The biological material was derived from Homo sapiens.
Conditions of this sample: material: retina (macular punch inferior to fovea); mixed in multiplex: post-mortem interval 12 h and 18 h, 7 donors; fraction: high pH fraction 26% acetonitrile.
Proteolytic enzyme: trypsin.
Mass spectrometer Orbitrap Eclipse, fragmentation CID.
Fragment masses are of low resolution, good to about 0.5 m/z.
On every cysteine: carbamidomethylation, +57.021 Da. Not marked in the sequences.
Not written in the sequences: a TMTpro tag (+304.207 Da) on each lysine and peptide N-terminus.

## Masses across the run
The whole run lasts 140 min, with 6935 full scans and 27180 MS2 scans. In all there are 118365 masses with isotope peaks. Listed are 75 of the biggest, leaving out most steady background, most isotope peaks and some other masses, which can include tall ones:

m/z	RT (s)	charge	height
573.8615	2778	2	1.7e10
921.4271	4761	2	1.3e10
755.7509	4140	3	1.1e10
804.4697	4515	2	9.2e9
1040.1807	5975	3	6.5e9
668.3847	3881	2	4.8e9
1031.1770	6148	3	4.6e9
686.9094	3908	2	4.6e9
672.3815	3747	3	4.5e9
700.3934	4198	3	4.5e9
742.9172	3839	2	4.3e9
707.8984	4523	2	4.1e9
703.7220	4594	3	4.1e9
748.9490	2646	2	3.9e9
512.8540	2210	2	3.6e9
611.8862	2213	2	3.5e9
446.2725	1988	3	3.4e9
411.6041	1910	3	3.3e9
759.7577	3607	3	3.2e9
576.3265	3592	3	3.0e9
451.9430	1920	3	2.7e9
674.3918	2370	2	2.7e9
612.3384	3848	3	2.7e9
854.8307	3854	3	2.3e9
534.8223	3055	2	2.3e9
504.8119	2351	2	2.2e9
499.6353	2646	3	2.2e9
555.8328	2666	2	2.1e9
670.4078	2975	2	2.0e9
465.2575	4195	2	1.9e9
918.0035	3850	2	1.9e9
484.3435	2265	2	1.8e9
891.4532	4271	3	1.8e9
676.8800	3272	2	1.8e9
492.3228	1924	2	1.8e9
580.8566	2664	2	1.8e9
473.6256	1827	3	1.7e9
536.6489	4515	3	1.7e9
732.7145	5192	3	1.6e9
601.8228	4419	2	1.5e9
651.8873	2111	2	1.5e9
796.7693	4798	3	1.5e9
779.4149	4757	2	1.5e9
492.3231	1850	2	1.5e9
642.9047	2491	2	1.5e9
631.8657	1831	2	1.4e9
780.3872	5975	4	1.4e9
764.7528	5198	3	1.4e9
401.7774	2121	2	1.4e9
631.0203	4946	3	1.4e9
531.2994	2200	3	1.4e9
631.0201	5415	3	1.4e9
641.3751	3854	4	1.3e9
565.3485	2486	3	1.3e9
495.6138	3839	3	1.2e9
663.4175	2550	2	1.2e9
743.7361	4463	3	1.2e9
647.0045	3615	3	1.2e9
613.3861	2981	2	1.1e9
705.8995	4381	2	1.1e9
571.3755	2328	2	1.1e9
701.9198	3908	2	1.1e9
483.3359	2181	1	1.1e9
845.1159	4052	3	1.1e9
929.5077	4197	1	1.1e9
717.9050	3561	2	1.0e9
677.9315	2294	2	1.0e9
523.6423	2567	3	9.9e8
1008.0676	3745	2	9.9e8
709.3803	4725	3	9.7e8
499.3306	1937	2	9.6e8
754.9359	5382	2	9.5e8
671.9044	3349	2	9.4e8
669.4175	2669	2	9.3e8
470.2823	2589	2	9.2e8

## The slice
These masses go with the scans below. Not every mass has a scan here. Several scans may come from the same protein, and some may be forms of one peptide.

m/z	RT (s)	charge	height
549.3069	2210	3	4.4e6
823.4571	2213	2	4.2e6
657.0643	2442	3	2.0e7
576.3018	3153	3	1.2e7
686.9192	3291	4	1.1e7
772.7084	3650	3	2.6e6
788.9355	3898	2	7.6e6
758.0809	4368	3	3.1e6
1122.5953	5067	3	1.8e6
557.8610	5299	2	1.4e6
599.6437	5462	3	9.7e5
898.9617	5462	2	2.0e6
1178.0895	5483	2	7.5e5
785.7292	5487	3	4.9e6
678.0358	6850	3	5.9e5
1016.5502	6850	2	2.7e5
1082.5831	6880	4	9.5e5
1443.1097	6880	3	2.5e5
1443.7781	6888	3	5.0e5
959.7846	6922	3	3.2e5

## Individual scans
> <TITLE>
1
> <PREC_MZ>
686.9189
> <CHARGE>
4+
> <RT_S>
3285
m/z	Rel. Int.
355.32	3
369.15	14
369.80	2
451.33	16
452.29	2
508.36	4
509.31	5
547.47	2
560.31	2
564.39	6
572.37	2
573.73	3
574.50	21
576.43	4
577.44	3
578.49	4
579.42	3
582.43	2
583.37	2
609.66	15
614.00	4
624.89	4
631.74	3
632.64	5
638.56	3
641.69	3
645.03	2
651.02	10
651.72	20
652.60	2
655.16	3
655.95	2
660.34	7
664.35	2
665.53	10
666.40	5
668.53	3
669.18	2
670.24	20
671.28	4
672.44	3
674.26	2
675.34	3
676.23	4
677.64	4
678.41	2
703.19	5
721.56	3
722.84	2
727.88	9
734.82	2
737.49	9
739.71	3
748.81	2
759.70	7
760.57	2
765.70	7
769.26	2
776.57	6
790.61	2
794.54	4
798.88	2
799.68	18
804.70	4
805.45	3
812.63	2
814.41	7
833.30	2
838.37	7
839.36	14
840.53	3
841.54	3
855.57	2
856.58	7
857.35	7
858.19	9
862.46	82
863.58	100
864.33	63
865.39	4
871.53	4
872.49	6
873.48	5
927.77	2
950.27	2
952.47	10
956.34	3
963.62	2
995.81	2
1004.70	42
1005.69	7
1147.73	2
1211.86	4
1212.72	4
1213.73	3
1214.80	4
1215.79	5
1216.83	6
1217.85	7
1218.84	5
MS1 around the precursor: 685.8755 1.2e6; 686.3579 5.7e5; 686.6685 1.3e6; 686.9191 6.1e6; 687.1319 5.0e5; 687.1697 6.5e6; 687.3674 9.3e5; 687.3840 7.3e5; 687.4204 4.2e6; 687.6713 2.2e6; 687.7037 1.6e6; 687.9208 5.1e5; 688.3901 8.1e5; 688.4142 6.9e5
Peak annotations:
451.33	y1
564.39	y2
665.53	y3
794.54	y4
799.68	y8++
1004.70	y12++
737.49	b1
369.15	b1++
1147.73	b5
574.50	b5++
651.02	b9+++
727.88	b11+++
670.24	y12+++ or y6++
452.29	y1 iso1
666.40	y3 iso1
ID: KPPTDEELKETIK 0.99

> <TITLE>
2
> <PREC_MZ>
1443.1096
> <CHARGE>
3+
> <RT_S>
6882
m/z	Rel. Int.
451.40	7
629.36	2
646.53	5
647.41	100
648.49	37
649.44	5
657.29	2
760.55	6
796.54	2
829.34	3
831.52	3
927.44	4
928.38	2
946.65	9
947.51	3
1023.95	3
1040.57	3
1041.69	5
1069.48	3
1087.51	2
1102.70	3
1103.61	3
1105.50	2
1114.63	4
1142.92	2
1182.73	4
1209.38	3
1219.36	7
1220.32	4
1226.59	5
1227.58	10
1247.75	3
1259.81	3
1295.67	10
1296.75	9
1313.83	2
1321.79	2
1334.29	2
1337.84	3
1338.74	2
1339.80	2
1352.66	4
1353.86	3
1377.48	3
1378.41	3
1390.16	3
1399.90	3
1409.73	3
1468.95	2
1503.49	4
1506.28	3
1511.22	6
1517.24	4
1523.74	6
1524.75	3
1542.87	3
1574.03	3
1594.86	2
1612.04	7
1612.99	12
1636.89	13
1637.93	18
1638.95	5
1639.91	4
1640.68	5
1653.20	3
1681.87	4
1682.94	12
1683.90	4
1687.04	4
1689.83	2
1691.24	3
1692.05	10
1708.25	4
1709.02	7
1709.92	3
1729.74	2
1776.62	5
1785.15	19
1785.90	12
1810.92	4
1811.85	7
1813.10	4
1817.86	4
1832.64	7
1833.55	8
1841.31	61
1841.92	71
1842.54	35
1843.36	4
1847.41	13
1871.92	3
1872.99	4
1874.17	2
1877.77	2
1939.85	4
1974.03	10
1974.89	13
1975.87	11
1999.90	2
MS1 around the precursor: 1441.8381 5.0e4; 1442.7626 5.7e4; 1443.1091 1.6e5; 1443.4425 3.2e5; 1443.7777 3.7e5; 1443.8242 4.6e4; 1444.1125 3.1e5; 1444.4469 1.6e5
Peak annotations:
451.40	y1
647.41	y3
760.55	y4
831.52	y5
946.65	y6
1102.70	y8
1687.04	y13
1785.90	y14
1872.99	y15
1709.02	y30++
796.54	b4
1069.48	b7
1182.73	b8
1295.67	b9
1352.66	b10
1681.87	b13
1810.92	b14
1974.03	b15
1841.31	b32++
648.49	y3 iso1
947.51	y6 iso1
1103.61	y8 iso1
1296.75	b9 iso1
1874.17	y15 iso1
1974.89	b15 iso1
ID: YTLNDTGLLGDDVEYAPLTVSVIVQDEGVDAIPVK 0.99

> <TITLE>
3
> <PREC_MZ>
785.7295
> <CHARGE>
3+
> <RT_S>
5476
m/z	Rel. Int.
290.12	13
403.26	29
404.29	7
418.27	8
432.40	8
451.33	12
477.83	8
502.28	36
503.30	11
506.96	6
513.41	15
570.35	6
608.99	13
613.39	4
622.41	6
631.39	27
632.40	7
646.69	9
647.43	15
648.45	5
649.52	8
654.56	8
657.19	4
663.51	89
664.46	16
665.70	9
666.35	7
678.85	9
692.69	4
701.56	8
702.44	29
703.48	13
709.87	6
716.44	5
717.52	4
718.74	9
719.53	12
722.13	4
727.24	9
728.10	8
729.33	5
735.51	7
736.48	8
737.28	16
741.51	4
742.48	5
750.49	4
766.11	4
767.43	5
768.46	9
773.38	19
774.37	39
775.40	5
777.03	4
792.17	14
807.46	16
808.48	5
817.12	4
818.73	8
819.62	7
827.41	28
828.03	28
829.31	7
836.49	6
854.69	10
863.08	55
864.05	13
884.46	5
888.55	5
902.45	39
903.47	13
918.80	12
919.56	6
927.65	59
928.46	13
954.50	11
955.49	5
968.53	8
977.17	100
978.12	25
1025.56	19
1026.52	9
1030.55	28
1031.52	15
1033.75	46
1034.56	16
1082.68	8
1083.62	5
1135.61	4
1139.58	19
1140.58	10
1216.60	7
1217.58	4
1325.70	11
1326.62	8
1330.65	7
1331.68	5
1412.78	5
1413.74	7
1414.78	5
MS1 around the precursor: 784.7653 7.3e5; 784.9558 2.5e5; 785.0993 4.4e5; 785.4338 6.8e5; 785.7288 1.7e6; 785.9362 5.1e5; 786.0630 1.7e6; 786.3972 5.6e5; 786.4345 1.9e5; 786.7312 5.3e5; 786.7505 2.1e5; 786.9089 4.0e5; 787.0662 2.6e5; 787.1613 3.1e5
Peak annotations:
290.12	y2
403.26	y3
502.28	y4
631.39	y5
702.44	y6
773.38	y7
902.45	y8
1030.55	y9
1216.60	y10
608.99	y10++
1330.65	y11
701.56	y12++
418.27	b1
647.43	b4
807.46	b5
954.50	b6
1025.56	b7
513.41	b7++
1139.58	b8
1325.70	b9
663.51	b9++
727.24	b10++
792.17	b11++
827.41	b12++
863.08	b13++
927.65	b14++
977.17	b15++
1033.75	b16++
613.39	y5-H2O
884.46	y8-H2O
404.29	y3 iso1
503.30	y4 iso1
632.40	y5 iso1
648.45	b4 iso1
703.48	y6 iso1
808.48	b5 iso1
903.47	y8 iso1
955.49	b6 iso1
1026.52	b7 iso1
1031.52	y9 iso1
1140.58	b8 iso1
1217.58	y10 iso1
1326.62	b9 iso1
1331.68	y11 iso1
ID: LGTACFANWQEAAEVLDR 0.99

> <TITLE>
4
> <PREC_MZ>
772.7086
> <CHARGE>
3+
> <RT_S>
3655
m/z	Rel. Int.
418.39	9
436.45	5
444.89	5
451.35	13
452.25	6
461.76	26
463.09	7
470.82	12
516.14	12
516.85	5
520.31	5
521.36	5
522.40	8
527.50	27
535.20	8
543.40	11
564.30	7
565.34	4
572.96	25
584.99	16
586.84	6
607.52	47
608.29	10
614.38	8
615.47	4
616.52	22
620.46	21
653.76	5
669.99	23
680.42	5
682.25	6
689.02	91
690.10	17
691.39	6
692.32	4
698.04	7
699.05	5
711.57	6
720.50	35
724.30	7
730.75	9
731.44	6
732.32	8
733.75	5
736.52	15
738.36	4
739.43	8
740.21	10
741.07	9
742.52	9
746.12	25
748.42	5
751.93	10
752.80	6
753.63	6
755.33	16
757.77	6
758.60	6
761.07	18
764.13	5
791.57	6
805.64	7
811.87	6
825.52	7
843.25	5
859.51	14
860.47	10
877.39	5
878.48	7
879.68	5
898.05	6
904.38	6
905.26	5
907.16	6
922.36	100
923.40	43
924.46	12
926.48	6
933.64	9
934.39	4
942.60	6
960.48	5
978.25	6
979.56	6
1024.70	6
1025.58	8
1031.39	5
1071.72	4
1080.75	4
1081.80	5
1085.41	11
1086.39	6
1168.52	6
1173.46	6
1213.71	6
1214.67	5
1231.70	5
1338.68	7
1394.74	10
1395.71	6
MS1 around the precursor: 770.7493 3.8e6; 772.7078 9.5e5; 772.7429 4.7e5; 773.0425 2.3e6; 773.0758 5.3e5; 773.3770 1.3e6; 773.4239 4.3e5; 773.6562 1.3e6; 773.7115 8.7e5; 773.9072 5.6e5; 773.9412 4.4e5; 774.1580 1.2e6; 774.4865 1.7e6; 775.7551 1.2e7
Peak annotations:
463.09	y3
564.30	y4
724.30	y5
922.36	y7
461.76	y7++
1085.41	y8
543.40	y8++
586.84	y9++
418.39	b1
614.38	b3
742.52	b4
1031.39	b6
572.96	b7++
1231.70	b8
616.52	b8++
1394.74	b9
904.38	y7-H2O
607.52	b8-H2O++
689.02	b9-H2O++
615.47	b3 iso1
923.40	y7 iso1
1086.39	y8 iso1
1395.71	b9 iso1
ID: LPVQECLSYPTCTQCR 0.99

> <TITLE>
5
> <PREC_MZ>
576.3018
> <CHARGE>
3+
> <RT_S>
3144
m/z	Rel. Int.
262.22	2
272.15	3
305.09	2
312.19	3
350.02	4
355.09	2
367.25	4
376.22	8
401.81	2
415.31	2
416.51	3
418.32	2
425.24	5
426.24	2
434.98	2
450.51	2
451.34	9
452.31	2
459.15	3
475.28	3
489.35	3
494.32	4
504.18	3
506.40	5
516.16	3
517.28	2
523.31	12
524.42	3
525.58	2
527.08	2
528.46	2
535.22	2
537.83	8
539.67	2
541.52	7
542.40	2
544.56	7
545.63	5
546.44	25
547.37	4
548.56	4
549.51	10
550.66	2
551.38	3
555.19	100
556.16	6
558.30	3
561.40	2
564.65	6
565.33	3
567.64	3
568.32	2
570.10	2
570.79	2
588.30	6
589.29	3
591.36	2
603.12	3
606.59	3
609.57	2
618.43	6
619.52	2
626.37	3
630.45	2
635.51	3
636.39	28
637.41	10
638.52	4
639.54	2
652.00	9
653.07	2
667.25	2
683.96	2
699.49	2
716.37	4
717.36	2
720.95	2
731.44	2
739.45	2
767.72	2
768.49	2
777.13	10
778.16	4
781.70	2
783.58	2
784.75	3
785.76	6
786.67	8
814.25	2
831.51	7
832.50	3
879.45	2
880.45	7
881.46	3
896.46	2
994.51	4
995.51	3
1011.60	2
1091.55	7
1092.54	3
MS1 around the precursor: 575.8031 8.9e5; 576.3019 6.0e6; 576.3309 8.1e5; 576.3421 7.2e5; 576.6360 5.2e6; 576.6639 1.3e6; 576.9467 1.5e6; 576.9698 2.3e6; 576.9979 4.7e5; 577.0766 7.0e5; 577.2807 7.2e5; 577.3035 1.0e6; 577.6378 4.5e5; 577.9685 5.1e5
Peak annotations:
312.19	y2
425.24	y3
588.30	y4
716.37	y5
831.51	y6
994.51	y7
1091.55	y8
546.44	y8++
451.34	y10+++
376.22	b1
523.31	b2
636.39	b3
896.46	b5
1011.60	b6
652.00	b8++
777.13	b10++
426.24	y3 iso1
524.42	b2 iso1
589.29	y4 iso1
637.41	b3 iso1
717.36	y5 iso1
832.50	y6 iso1
995.51	y7 iso1
1092.54	y8 iso1
ID: AM[Oxidation]LPYDQYLHR 0.99

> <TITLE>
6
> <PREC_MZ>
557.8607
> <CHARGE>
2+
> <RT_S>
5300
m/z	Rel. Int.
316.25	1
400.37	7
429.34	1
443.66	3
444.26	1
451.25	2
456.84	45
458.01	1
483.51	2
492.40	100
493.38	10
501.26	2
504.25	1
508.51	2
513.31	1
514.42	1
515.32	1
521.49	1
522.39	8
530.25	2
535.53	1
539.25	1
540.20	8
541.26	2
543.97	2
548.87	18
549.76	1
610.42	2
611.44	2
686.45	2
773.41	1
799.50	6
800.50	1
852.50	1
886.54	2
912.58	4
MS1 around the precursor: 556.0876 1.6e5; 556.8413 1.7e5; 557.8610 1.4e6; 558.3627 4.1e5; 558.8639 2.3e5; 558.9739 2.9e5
Peak annotations:
686.45	b4
799.50	b5
912.58	b6
548.87	prec-H2O++
800.50	b5 iso1
ID: NAPVLLAL 0.70

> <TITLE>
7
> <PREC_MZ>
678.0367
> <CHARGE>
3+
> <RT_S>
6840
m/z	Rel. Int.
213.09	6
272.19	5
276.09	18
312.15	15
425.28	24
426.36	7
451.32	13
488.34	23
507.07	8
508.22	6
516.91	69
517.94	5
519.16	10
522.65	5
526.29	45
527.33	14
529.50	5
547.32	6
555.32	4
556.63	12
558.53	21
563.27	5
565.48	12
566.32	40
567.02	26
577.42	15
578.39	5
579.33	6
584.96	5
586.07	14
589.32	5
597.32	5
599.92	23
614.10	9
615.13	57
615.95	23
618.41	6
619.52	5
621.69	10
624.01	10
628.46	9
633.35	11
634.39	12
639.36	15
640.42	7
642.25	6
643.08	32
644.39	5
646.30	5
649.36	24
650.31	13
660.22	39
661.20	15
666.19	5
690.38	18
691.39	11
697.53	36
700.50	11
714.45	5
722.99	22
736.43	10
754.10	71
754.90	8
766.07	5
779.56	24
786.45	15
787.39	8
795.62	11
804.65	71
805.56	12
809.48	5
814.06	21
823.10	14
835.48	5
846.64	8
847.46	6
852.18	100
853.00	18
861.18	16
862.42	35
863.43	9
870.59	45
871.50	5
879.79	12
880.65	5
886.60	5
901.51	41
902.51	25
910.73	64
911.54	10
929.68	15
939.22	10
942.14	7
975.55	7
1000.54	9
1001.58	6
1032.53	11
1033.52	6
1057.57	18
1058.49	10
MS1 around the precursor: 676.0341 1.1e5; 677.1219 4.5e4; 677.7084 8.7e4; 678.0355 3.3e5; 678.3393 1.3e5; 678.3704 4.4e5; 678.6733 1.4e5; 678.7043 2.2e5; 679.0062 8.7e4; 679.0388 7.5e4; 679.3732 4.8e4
Peak annotations:
213.09	y2
312.15	y3
425.28	y4
526.29	y5
639.36	y6
786.45	y7
901.51	y8
451.32	y8++
1000.54	y9
1057.57	y10
529.50	y10++
586.07	y11++
643.08	y12++
519.16	b2
618.41	b3
862.42	b5
975.55	b6
1032.53	b7
566.32	b8++
624.01	b9++
697.53	b10++
754.10	b11++
804.65	b12++
861.18	b13++
910.73	b14++
939.22	b15++
615.13	b9-H2O++
795.62	b12-H2O++
852.18	b13-H2O++
426.36	y4 iso1
527.33	y5 iso1
640.42	y6 iso1
787.39	y7 iso1
863.43	b5 iso1
902.51	y8 iso1
1001.58	y9 iso1
1033.52	b7 iso1
1058.49	y10 iso1
ID: VDVEDLGVDFLTIVGH 0.99

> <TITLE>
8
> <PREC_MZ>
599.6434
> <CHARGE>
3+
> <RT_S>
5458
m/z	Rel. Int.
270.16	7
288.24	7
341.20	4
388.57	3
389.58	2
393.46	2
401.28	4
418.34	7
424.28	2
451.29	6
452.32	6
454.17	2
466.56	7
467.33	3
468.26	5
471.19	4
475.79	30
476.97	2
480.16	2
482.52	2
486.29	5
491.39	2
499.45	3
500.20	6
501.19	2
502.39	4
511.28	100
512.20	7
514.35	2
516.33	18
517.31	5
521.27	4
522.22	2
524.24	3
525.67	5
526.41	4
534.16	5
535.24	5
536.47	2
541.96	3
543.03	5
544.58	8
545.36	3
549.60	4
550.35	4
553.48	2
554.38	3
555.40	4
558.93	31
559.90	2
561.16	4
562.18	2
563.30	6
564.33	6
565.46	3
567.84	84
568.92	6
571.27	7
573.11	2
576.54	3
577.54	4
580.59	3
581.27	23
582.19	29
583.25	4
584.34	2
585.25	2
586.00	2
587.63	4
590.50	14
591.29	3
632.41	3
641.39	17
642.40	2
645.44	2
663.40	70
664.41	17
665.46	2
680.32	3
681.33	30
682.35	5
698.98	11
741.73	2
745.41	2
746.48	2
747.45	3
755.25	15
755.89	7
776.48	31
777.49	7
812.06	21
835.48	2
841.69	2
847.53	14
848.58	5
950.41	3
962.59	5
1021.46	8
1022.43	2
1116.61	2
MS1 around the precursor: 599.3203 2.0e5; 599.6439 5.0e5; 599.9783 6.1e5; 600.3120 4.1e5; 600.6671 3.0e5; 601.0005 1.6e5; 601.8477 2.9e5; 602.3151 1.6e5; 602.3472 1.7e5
Peak annotations:
288.24	y2
401.28	y3
516.33	y4
663.40	y5
776.48	y6
847.53	y7
962.59	y8
1116.61	y10
558.93	y10++
521.27	b2
681.33	b3
950.41	b6
475.79	b6++
1021.46	b7
511.28	b7++
567.84	b8++
641.39	b9++
698.98	b10++
755.25	b11++
812.06	b12++
270.16	y2-H2O
517.31	y4 iso1
664.41	y5 iso1
682.35	b3 iso1
777.49	y6 iso1
848.58	y7 iso1
1022.43	b7 iso1
ID: TDCPGDALFDLLR 0.99

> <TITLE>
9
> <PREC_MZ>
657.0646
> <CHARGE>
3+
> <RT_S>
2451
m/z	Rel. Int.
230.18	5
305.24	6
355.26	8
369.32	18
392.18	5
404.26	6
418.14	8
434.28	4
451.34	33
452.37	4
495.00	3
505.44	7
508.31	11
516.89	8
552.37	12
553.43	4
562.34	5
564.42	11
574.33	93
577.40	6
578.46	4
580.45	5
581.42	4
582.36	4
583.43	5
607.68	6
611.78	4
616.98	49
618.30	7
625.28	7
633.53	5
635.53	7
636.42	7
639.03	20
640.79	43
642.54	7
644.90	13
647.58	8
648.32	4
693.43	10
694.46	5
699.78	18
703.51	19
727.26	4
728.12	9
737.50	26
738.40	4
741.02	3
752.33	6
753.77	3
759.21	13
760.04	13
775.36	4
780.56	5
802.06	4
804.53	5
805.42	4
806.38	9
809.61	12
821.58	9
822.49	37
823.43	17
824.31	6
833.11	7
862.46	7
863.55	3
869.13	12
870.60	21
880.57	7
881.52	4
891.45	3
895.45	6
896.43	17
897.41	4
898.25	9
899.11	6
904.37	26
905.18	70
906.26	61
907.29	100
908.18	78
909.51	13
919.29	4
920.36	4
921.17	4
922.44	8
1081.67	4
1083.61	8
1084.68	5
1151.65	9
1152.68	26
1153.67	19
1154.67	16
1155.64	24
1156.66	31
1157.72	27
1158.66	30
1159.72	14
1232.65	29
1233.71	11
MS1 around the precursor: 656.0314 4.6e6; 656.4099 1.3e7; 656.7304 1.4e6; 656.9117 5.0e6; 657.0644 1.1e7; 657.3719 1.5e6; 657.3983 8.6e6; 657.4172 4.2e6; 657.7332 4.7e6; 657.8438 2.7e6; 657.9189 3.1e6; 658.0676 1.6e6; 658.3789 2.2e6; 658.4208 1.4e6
Relative to scan 1, this peptide measures about 775.47 Da lighter. The peaks in common include scan 1's b1, b1++, b5++, y1 and y2. Moved by the same mass, divided by the ion's charge: scan 1's y12++ to 616.98 (y8++ here).
Peak annotations:
451.34	y1
564.42	y2
693.43	y3
822.49	y4
1232.65	y8
616.98	y8++
737.50	b1
369.32	b1++
516.89	b4++
574.33	b5++
639.03	b6++
703.51	b7++
452.37	y1 iso1
694.46	y3 iso1
738.40	b1 iso1
823.43	y4 iso1
1233.71	y8 iso1
ID: KPPTDEELK 0.99

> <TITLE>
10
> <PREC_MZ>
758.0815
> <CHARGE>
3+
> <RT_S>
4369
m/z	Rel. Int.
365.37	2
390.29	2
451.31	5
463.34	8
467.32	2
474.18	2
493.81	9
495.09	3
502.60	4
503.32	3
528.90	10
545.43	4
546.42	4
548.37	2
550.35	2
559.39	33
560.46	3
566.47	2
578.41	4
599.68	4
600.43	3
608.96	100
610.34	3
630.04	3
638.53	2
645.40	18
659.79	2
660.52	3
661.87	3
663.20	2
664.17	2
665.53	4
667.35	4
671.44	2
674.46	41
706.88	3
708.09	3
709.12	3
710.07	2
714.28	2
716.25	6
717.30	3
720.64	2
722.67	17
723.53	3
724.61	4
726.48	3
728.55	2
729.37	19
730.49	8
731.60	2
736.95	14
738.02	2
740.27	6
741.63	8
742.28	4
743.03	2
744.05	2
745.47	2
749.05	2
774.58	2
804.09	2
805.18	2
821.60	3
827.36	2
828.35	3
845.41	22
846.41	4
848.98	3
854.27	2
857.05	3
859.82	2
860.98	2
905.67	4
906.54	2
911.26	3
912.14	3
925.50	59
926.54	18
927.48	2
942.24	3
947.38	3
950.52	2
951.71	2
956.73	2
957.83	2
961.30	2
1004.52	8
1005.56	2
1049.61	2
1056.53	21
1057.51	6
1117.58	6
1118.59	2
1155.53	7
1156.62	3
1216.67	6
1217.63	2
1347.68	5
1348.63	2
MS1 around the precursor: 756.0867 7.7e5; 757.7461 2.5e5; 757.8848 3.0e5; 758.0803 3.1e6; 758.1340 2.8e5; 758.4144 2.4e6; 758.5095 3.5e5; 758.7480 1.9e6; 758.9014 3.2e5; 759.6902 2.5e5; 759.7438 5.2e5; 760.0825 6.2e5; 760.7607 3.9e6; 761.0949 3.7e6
Peak annotations:
503.32	y4
729.37	y6
925.50	y8
1056.53	y9
528.90	y9++
1155.53	y10
578.41	y10++
1004.52	b7
1117.58	b8
559.39	b8++
1216.67	b9
608.96	b9++
1347.68	b10
674.46	b10++
722.67	b11++
730.49	y6 iso1
926.54	y8 iso1
1005.56	b7 iso1
1057.51	y9 iso1
1118.59	b8 iso1
1156.62	y10 iso1
1217.63	b9 iso1
1348.63	b10 iso1
ID: LANNETGIVMPVPEISQR 0.99

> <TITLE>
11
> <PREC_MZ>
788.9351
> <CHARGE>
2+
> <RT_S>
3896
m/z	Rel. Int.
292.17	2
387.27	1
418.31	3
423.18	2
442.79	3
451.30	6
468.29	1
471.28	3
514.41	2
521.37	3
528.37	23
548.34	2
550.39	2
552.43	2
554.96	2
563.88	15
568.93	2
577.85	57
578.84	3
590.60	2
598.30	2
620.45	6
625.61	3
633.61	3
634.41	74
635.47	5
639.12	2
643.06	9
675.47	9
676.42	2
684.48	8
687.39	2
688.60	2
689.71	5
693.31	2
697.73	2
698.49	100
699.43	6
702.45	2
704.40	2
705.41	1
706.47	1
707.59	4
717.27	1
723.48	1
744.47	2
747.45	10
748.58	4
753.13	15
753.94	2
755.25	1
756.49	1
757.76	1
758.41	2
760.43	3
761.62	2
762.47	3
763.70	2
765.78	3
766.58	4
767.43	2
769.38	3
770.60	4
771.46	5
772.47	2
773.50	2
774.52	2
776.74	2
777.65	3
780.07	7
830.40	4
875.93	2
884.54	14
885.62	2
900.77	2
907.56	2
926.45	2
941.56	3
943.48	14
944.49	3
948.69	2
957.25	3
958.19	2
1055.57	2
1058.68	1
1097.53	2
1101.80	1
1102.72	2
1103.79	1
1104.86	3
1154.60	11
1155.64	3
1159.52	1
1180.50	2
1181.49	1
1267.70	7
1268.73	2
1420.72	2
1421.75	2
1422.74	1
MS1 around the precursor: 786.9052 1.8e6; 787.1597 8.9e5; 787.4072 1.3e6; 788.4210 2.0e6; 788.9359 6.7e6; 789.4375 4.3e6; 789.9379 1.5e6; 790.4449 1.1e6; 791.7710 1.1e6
Peak annotations:
423.18	y3
693.31	y6
830.40	y7
943.48	y8
418.31	b1
634.41	b3
747.45	b4
884.54	b5
941.56	b6
1055.57	b7
528.37	b7++
1154.60	b8
577.85	b8++
1267.70	b9
698.49	b10++
292.17	y2-H2O
780.07	prec-H2O++
635.47	b3 iso1
748.58	b4 iso1
885.62	b5 iso1
944.49	y8 iso1
1155.64	b8 iso1
1268.73	b9 iso1
ID: LTDIHGNVLQY 0.99

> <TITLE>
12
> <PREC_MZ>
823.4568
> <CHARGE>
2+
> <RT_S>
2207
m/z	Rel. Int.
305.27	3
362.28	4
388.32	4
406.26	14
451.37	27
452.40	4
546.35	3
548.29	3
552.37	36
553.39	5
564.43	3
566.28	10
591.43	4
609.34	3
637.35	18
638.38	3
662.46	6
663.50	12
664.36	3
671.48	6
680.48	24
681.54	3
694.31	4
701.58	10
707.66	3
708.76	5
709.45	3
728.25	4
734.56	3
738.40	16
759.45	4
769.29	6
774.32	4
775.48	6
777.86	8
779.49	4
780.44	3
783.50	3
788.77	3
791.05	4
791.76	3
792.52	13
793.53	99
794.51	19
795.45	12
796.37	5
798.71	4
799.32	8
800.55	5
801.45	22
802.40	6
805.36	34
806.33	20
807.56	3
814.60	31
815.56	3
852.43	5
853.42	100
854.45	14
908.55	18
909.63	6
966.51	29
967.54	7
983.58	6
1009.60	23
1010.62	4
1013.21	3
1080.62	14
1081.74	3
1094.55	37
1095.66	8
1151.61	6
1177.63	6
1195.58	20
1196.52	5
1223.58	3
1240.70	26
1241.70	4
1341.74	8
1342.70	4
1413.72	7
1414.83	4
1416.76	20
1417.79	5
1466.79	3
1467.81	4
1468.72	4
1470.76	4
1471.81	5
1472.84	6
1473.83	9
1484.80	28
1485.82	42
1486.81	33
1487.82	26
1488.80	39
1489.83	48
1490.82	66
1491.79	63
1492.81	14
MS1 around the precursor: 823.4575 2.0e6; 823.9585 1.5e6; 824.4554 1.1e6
Peak annotations:
451.37	y1
552.37	y2
680.48	y3
793.53	y4
908.55	y5
1009.60	y6
1080.62	y7
1240.70	y8
406.26	b1
566.28	b2
637.35	b3
738.40	b4
853.42	b5
966.51	b6
1094.55	b7
1195.58	b8
662.46	y3-H2O
663.50	y3-NH3
775.48	y4-H2O
1223.58	y8-NH3
548.29	b2-H2O
1177.63	b8-H2O
609.34	a3
814.60	prec-H2O++
452.40	y1 iso1
553.39	y2 iso1
638.38	b3 iso1
664.36	y3-NH3 iso1
681.54	y3 iso1
794.51	y4 iso1
854.45	b5 iso1
909.63	y5 iso1
967.54	b6 iso1
1010.62	y6 iso1
1081.74	y7 iso1
1095.66	b7 iso1
1196.52	b8 iso1
1241.70	y8 iso1
ID: TCATDLQTK 0.99

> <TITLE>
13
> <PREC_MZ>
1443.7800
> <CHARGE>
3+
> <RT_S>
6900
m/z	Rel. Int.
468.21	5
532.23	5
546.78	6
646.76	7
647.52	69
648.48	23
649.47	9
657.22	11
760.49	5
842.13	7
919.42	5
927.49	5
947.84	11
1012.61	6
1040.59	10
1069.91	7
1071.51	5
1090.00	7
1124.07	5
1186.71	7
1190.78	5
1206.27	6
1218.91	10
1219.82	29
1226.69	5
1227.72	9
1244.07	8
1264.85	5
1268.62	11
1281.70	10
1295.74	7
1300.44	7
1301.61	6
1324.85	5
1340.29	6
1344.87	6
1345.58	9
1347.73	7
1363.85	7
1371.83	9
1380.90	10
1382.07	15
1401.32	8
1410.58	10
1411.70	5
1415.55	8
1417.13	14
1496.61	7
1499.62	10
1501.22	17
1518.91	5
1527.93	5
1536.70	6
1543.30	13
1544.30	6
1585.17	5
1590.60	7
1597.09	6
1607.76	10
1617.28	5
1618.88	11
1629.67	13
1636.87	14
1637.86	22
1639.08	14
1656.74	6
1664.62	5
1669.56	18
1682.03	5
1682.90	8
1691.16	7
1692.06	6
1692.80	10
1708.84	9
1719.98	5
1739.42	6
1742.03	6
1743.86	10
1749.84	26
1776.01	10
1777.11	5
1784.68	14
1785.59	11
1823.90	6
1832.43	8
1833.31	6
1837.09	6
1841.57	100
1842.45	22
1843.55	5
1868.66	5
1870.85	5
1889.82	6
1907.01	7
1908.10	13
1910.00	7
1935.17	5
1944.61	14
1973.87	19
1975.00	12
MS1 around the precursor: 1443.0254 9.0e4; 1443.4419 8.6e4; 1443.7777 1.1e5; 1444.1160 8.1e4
Peak annotations:
647.52	y3
760.49	y4
1629.67	y28++
1708.84	y30++
468.21	b1
1012.61	b6
1295.74	b9
1973.87	b15
1071.51	b17++
1784.68	b31++
532.23	y2-H2O
648.48	y3 iso1
1975.00	b15 iso1
ID: YTLNDTGLLGDDVEYAPLTVSVIVQDEGVDAIPVK isolated at M+2 0.70; YTLNDTGLLGDDVEYAPLTVSVIVQ[Deamidated]DEGVDAIPVK isolated at M+1 0.05
A deamidated peptide is hard to tell from a heavier isotope of the unmodified one.

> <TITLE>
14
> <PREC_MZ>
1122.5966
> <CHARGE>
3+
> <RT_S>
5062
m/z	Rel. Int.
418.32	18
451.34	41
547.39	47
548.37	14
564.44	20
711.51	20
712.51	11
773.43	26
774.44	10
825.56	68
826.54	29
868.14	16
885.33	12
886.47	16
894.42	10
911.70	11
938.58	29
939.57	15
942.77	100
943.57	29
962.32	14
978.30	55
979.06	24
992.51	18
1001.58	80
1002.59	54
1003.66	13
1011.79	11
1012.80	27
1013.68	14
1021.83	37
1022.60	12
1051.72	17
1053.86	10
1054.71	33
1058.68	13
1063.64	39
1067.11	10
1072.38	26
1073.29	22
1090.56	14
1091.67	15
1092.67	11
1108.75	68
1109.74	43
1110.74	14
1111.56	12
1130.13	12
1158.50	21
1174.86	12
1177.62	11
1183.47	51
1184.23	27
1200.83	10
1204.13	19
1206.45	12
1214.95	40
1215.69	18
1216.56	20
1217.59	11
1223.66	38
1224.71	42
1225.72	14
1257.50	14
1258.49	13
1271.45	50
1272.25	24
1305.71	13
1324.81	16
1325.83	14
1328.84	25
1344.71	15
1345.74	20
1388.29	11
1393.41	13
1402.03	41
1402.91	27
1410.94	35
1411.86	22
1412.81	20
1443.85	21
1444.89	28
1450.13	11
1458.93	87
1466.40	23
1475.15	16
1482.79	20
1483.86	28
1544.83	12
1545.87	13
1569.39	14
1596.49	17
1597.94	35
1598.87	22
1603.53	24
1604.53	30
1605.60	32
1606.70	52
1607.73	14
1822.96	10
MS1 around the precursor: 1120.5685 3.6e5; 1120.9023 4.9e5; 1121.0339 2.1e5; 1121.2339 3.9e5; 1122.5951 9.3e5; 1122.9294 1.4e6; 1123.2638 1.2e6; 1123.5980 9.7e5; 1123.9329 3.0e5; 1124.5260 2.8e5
Peak annotations:
451.34	y1
564.44	y2
711.51	y3
825.56	y4
938.58	y5
1051.72	y6
1108.75	y7
1223.66	y8
1324.81	y9
1411.86	y10
1482.79	y11
1597.94	y12
868.14	y13++
911.70	y14++
962.32	y15++
1011.79	y16++
1183.47	y20++
418.32	b1
547.39	b2
773.43	b4
886.47	b5
1001.58	b6
1058.68	b7
1344.71	b10
1443.85	b11
1544.83	b12
885.33	b14++
942.77	b15++
978.30	b16++
1021.83	b17++
1072.38	b18++
1214.95	b21++
1271.45	b22++
1402.03	b24++
1091.67	y7-NH3
548.37	b2 iso1
712.51	y3 iso1
774.44	b4 iso1
826.54	y4 iso1
939.57	y5 iso1
1002.59	b6 iso1
1092.67	y7-NH3 iso1
1109.74	y7 iso1
1325.83	y9 iso1
1412.81	y10 iso1
1545.87	b12 iso1
1598.87	y12 iso1
ID: IEPELDGSAQVTSHDASTN[Deamidated]GLINFIK 0.95

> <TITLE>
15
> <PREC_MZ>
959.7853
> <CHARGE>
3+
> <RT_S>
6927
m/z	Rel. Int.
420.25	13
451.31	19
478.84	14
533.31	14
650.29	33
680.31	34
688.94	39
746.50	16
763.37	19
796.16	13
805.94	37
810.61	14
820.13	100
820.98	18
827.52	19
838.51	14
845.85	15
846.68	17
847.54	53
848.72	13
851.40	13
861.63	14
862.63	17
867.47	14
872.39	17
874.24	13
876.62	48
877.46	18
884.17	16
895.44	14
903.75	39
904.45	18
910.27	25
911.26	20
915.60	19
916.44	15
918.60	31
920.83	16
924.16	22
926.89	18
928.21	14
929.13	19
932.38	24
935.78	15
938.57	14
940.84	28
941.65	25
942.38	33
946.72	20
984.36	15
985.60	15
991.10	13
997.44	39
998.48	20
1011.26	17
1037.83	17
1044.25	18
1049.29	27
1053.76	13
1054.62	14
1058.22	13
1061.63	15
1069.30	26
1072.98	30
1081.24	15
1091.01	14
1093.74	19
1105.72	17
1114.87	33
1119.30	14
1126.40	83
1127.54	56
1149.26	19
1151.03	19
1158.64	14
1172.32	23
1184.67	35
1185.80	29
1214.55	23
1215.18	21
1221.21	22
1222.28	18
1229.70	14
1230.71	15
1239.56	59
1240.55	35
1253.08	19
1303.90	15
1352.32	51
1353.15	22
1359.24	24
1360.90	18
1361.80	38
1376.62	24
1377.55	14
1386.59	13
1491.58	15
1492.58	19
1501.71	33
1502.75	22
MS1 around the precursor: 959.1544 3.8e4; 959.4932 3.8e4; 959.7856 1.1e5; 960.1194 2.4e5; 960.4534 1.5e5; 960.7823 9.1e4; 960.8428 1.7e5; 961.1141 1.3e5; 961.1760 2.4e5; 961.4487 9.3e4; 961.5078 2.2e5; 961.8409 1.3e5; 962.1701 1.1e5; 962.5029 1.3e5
Peak annotations:
650.29	y5
763.37	y6
910.27	y7
997.44	y8
1126.40	y9
1239.56	y10
1376.62	y11
688.94	y11++
1491.58	y12
746.50	y12++
847.54	y14++
1229.70	y20++
420.25	b1
533.31	b2
680.31	b3
827.52	b4
1184.67	b7
1386.59	b9
1501.71	b10
820.13	b11++
876.62	b12++
1058.22	b15++
1114.87	b16++
1214.55	b18++
1352.32	b20++
938.57	b5-H2O
998.48	y8 iso1
1127.54	y9 iso1
1185.80	b7 iso1
1240.55	y10 iso1
1377.55	y11 iso1
1502.75	b10 iso1
ID: DLFFELDAMDHLESFIAECDR 0.99

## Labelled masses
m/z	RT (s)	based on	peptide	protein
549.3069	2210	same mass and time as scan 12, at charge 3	TCATDLQTK	BPNT1
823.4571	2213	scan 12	TCATDLQTK	BPNT1
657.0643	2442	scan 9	KPPTDEELK	DEK
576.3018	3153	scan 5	AM[Oxidation]LPYDQYLHR	GPI
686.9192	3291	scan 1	KPPTDEELKETIK	DEK
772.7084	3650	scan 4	LPVQECLSYPTCTQCR	PLXNB2
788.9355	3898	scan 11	LTDIHGNVLQY	BPNT1
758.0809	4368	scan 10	LANNETGIVMPVPEISQR	SCLY
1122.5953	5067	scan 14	IEPELDGSAQVTSHDASTN[Deamidated]GLINFIK	GPI
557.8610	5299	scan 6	NAPVLLAL (uncertain)	GPI, if the peptide is right
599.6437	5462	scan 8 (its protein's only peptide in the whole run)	TDCPGDALFDLLR	PGLYRP2 (rests on one peptide)
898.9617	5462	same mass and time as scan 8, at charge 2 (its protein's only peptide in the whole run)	TDCPGDALFDLLR	PGLYRP2 (rests on one peptide)
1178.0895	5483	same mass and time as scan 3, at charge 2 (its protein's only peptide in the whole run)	LGTACFANWQEAAEVLDR	NXNL1 (rests on one peptide)
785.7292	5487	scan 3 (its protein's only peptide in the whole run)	LGTACFANWQEAAEVLDR	NXNL1 (rests on one peptide)
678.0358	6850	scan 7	VDVEDLGVDFLTIVGH	SCLY
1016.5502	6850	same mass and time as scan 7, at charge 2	VDVEDLGVDFLTIVGH	SCLY
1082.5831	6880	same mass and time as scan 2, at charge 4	YTLNDTGLLGDDVEYAPLTVSVIVQDEGVDAIPVK	PLXNB2
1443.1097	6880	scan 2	YTLNDTGLLGDDVEYAPLTVSVIVQDEGVDAIPVK	PLXNB2
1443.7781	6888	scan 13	YTLNDTGLLGDDVEYAPLTVSVIVQDEGVDAIPVK isolated at M+2 (uncertain)	PLXNB2, if the peptide is right
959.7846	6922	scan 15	DLFFELDAMDHLESFIAECDR	LUC7L

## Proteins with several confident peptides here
- Scans 1 and 9: 2 peptides of Protein DEK (DEK, P35659). These scans cover residues 318-330 of its 375 residues.
- Scans 2 and 4: 2 peptides of Plexin-B2 (PLXNB2, O15031). These scans cover residues 464-479 and 1446-1480 of its 1838 residues. Scan 13 may belong here too.
- Scans 5 and 14: 2 peptides of Glucose-6-phosphate isomerase (GPI, P06744). These scans cover residues 337-347 and 525-550 of its 558 residues. Scan 6 may belong here too.
- Scans 7 and 10: 2 peptides of Selenocysteine lyase (SCLY, Q96I15). These scans cover residues 195-212 and 243-258 of its 445 residues.
- Scans 11 and 12: 2 peptides of 3'(2'),5'-bisphosphate nucleotidase 1 (BPNT1, O95861). These scans cover residues 41-49 and 262-272 of its 308 residues.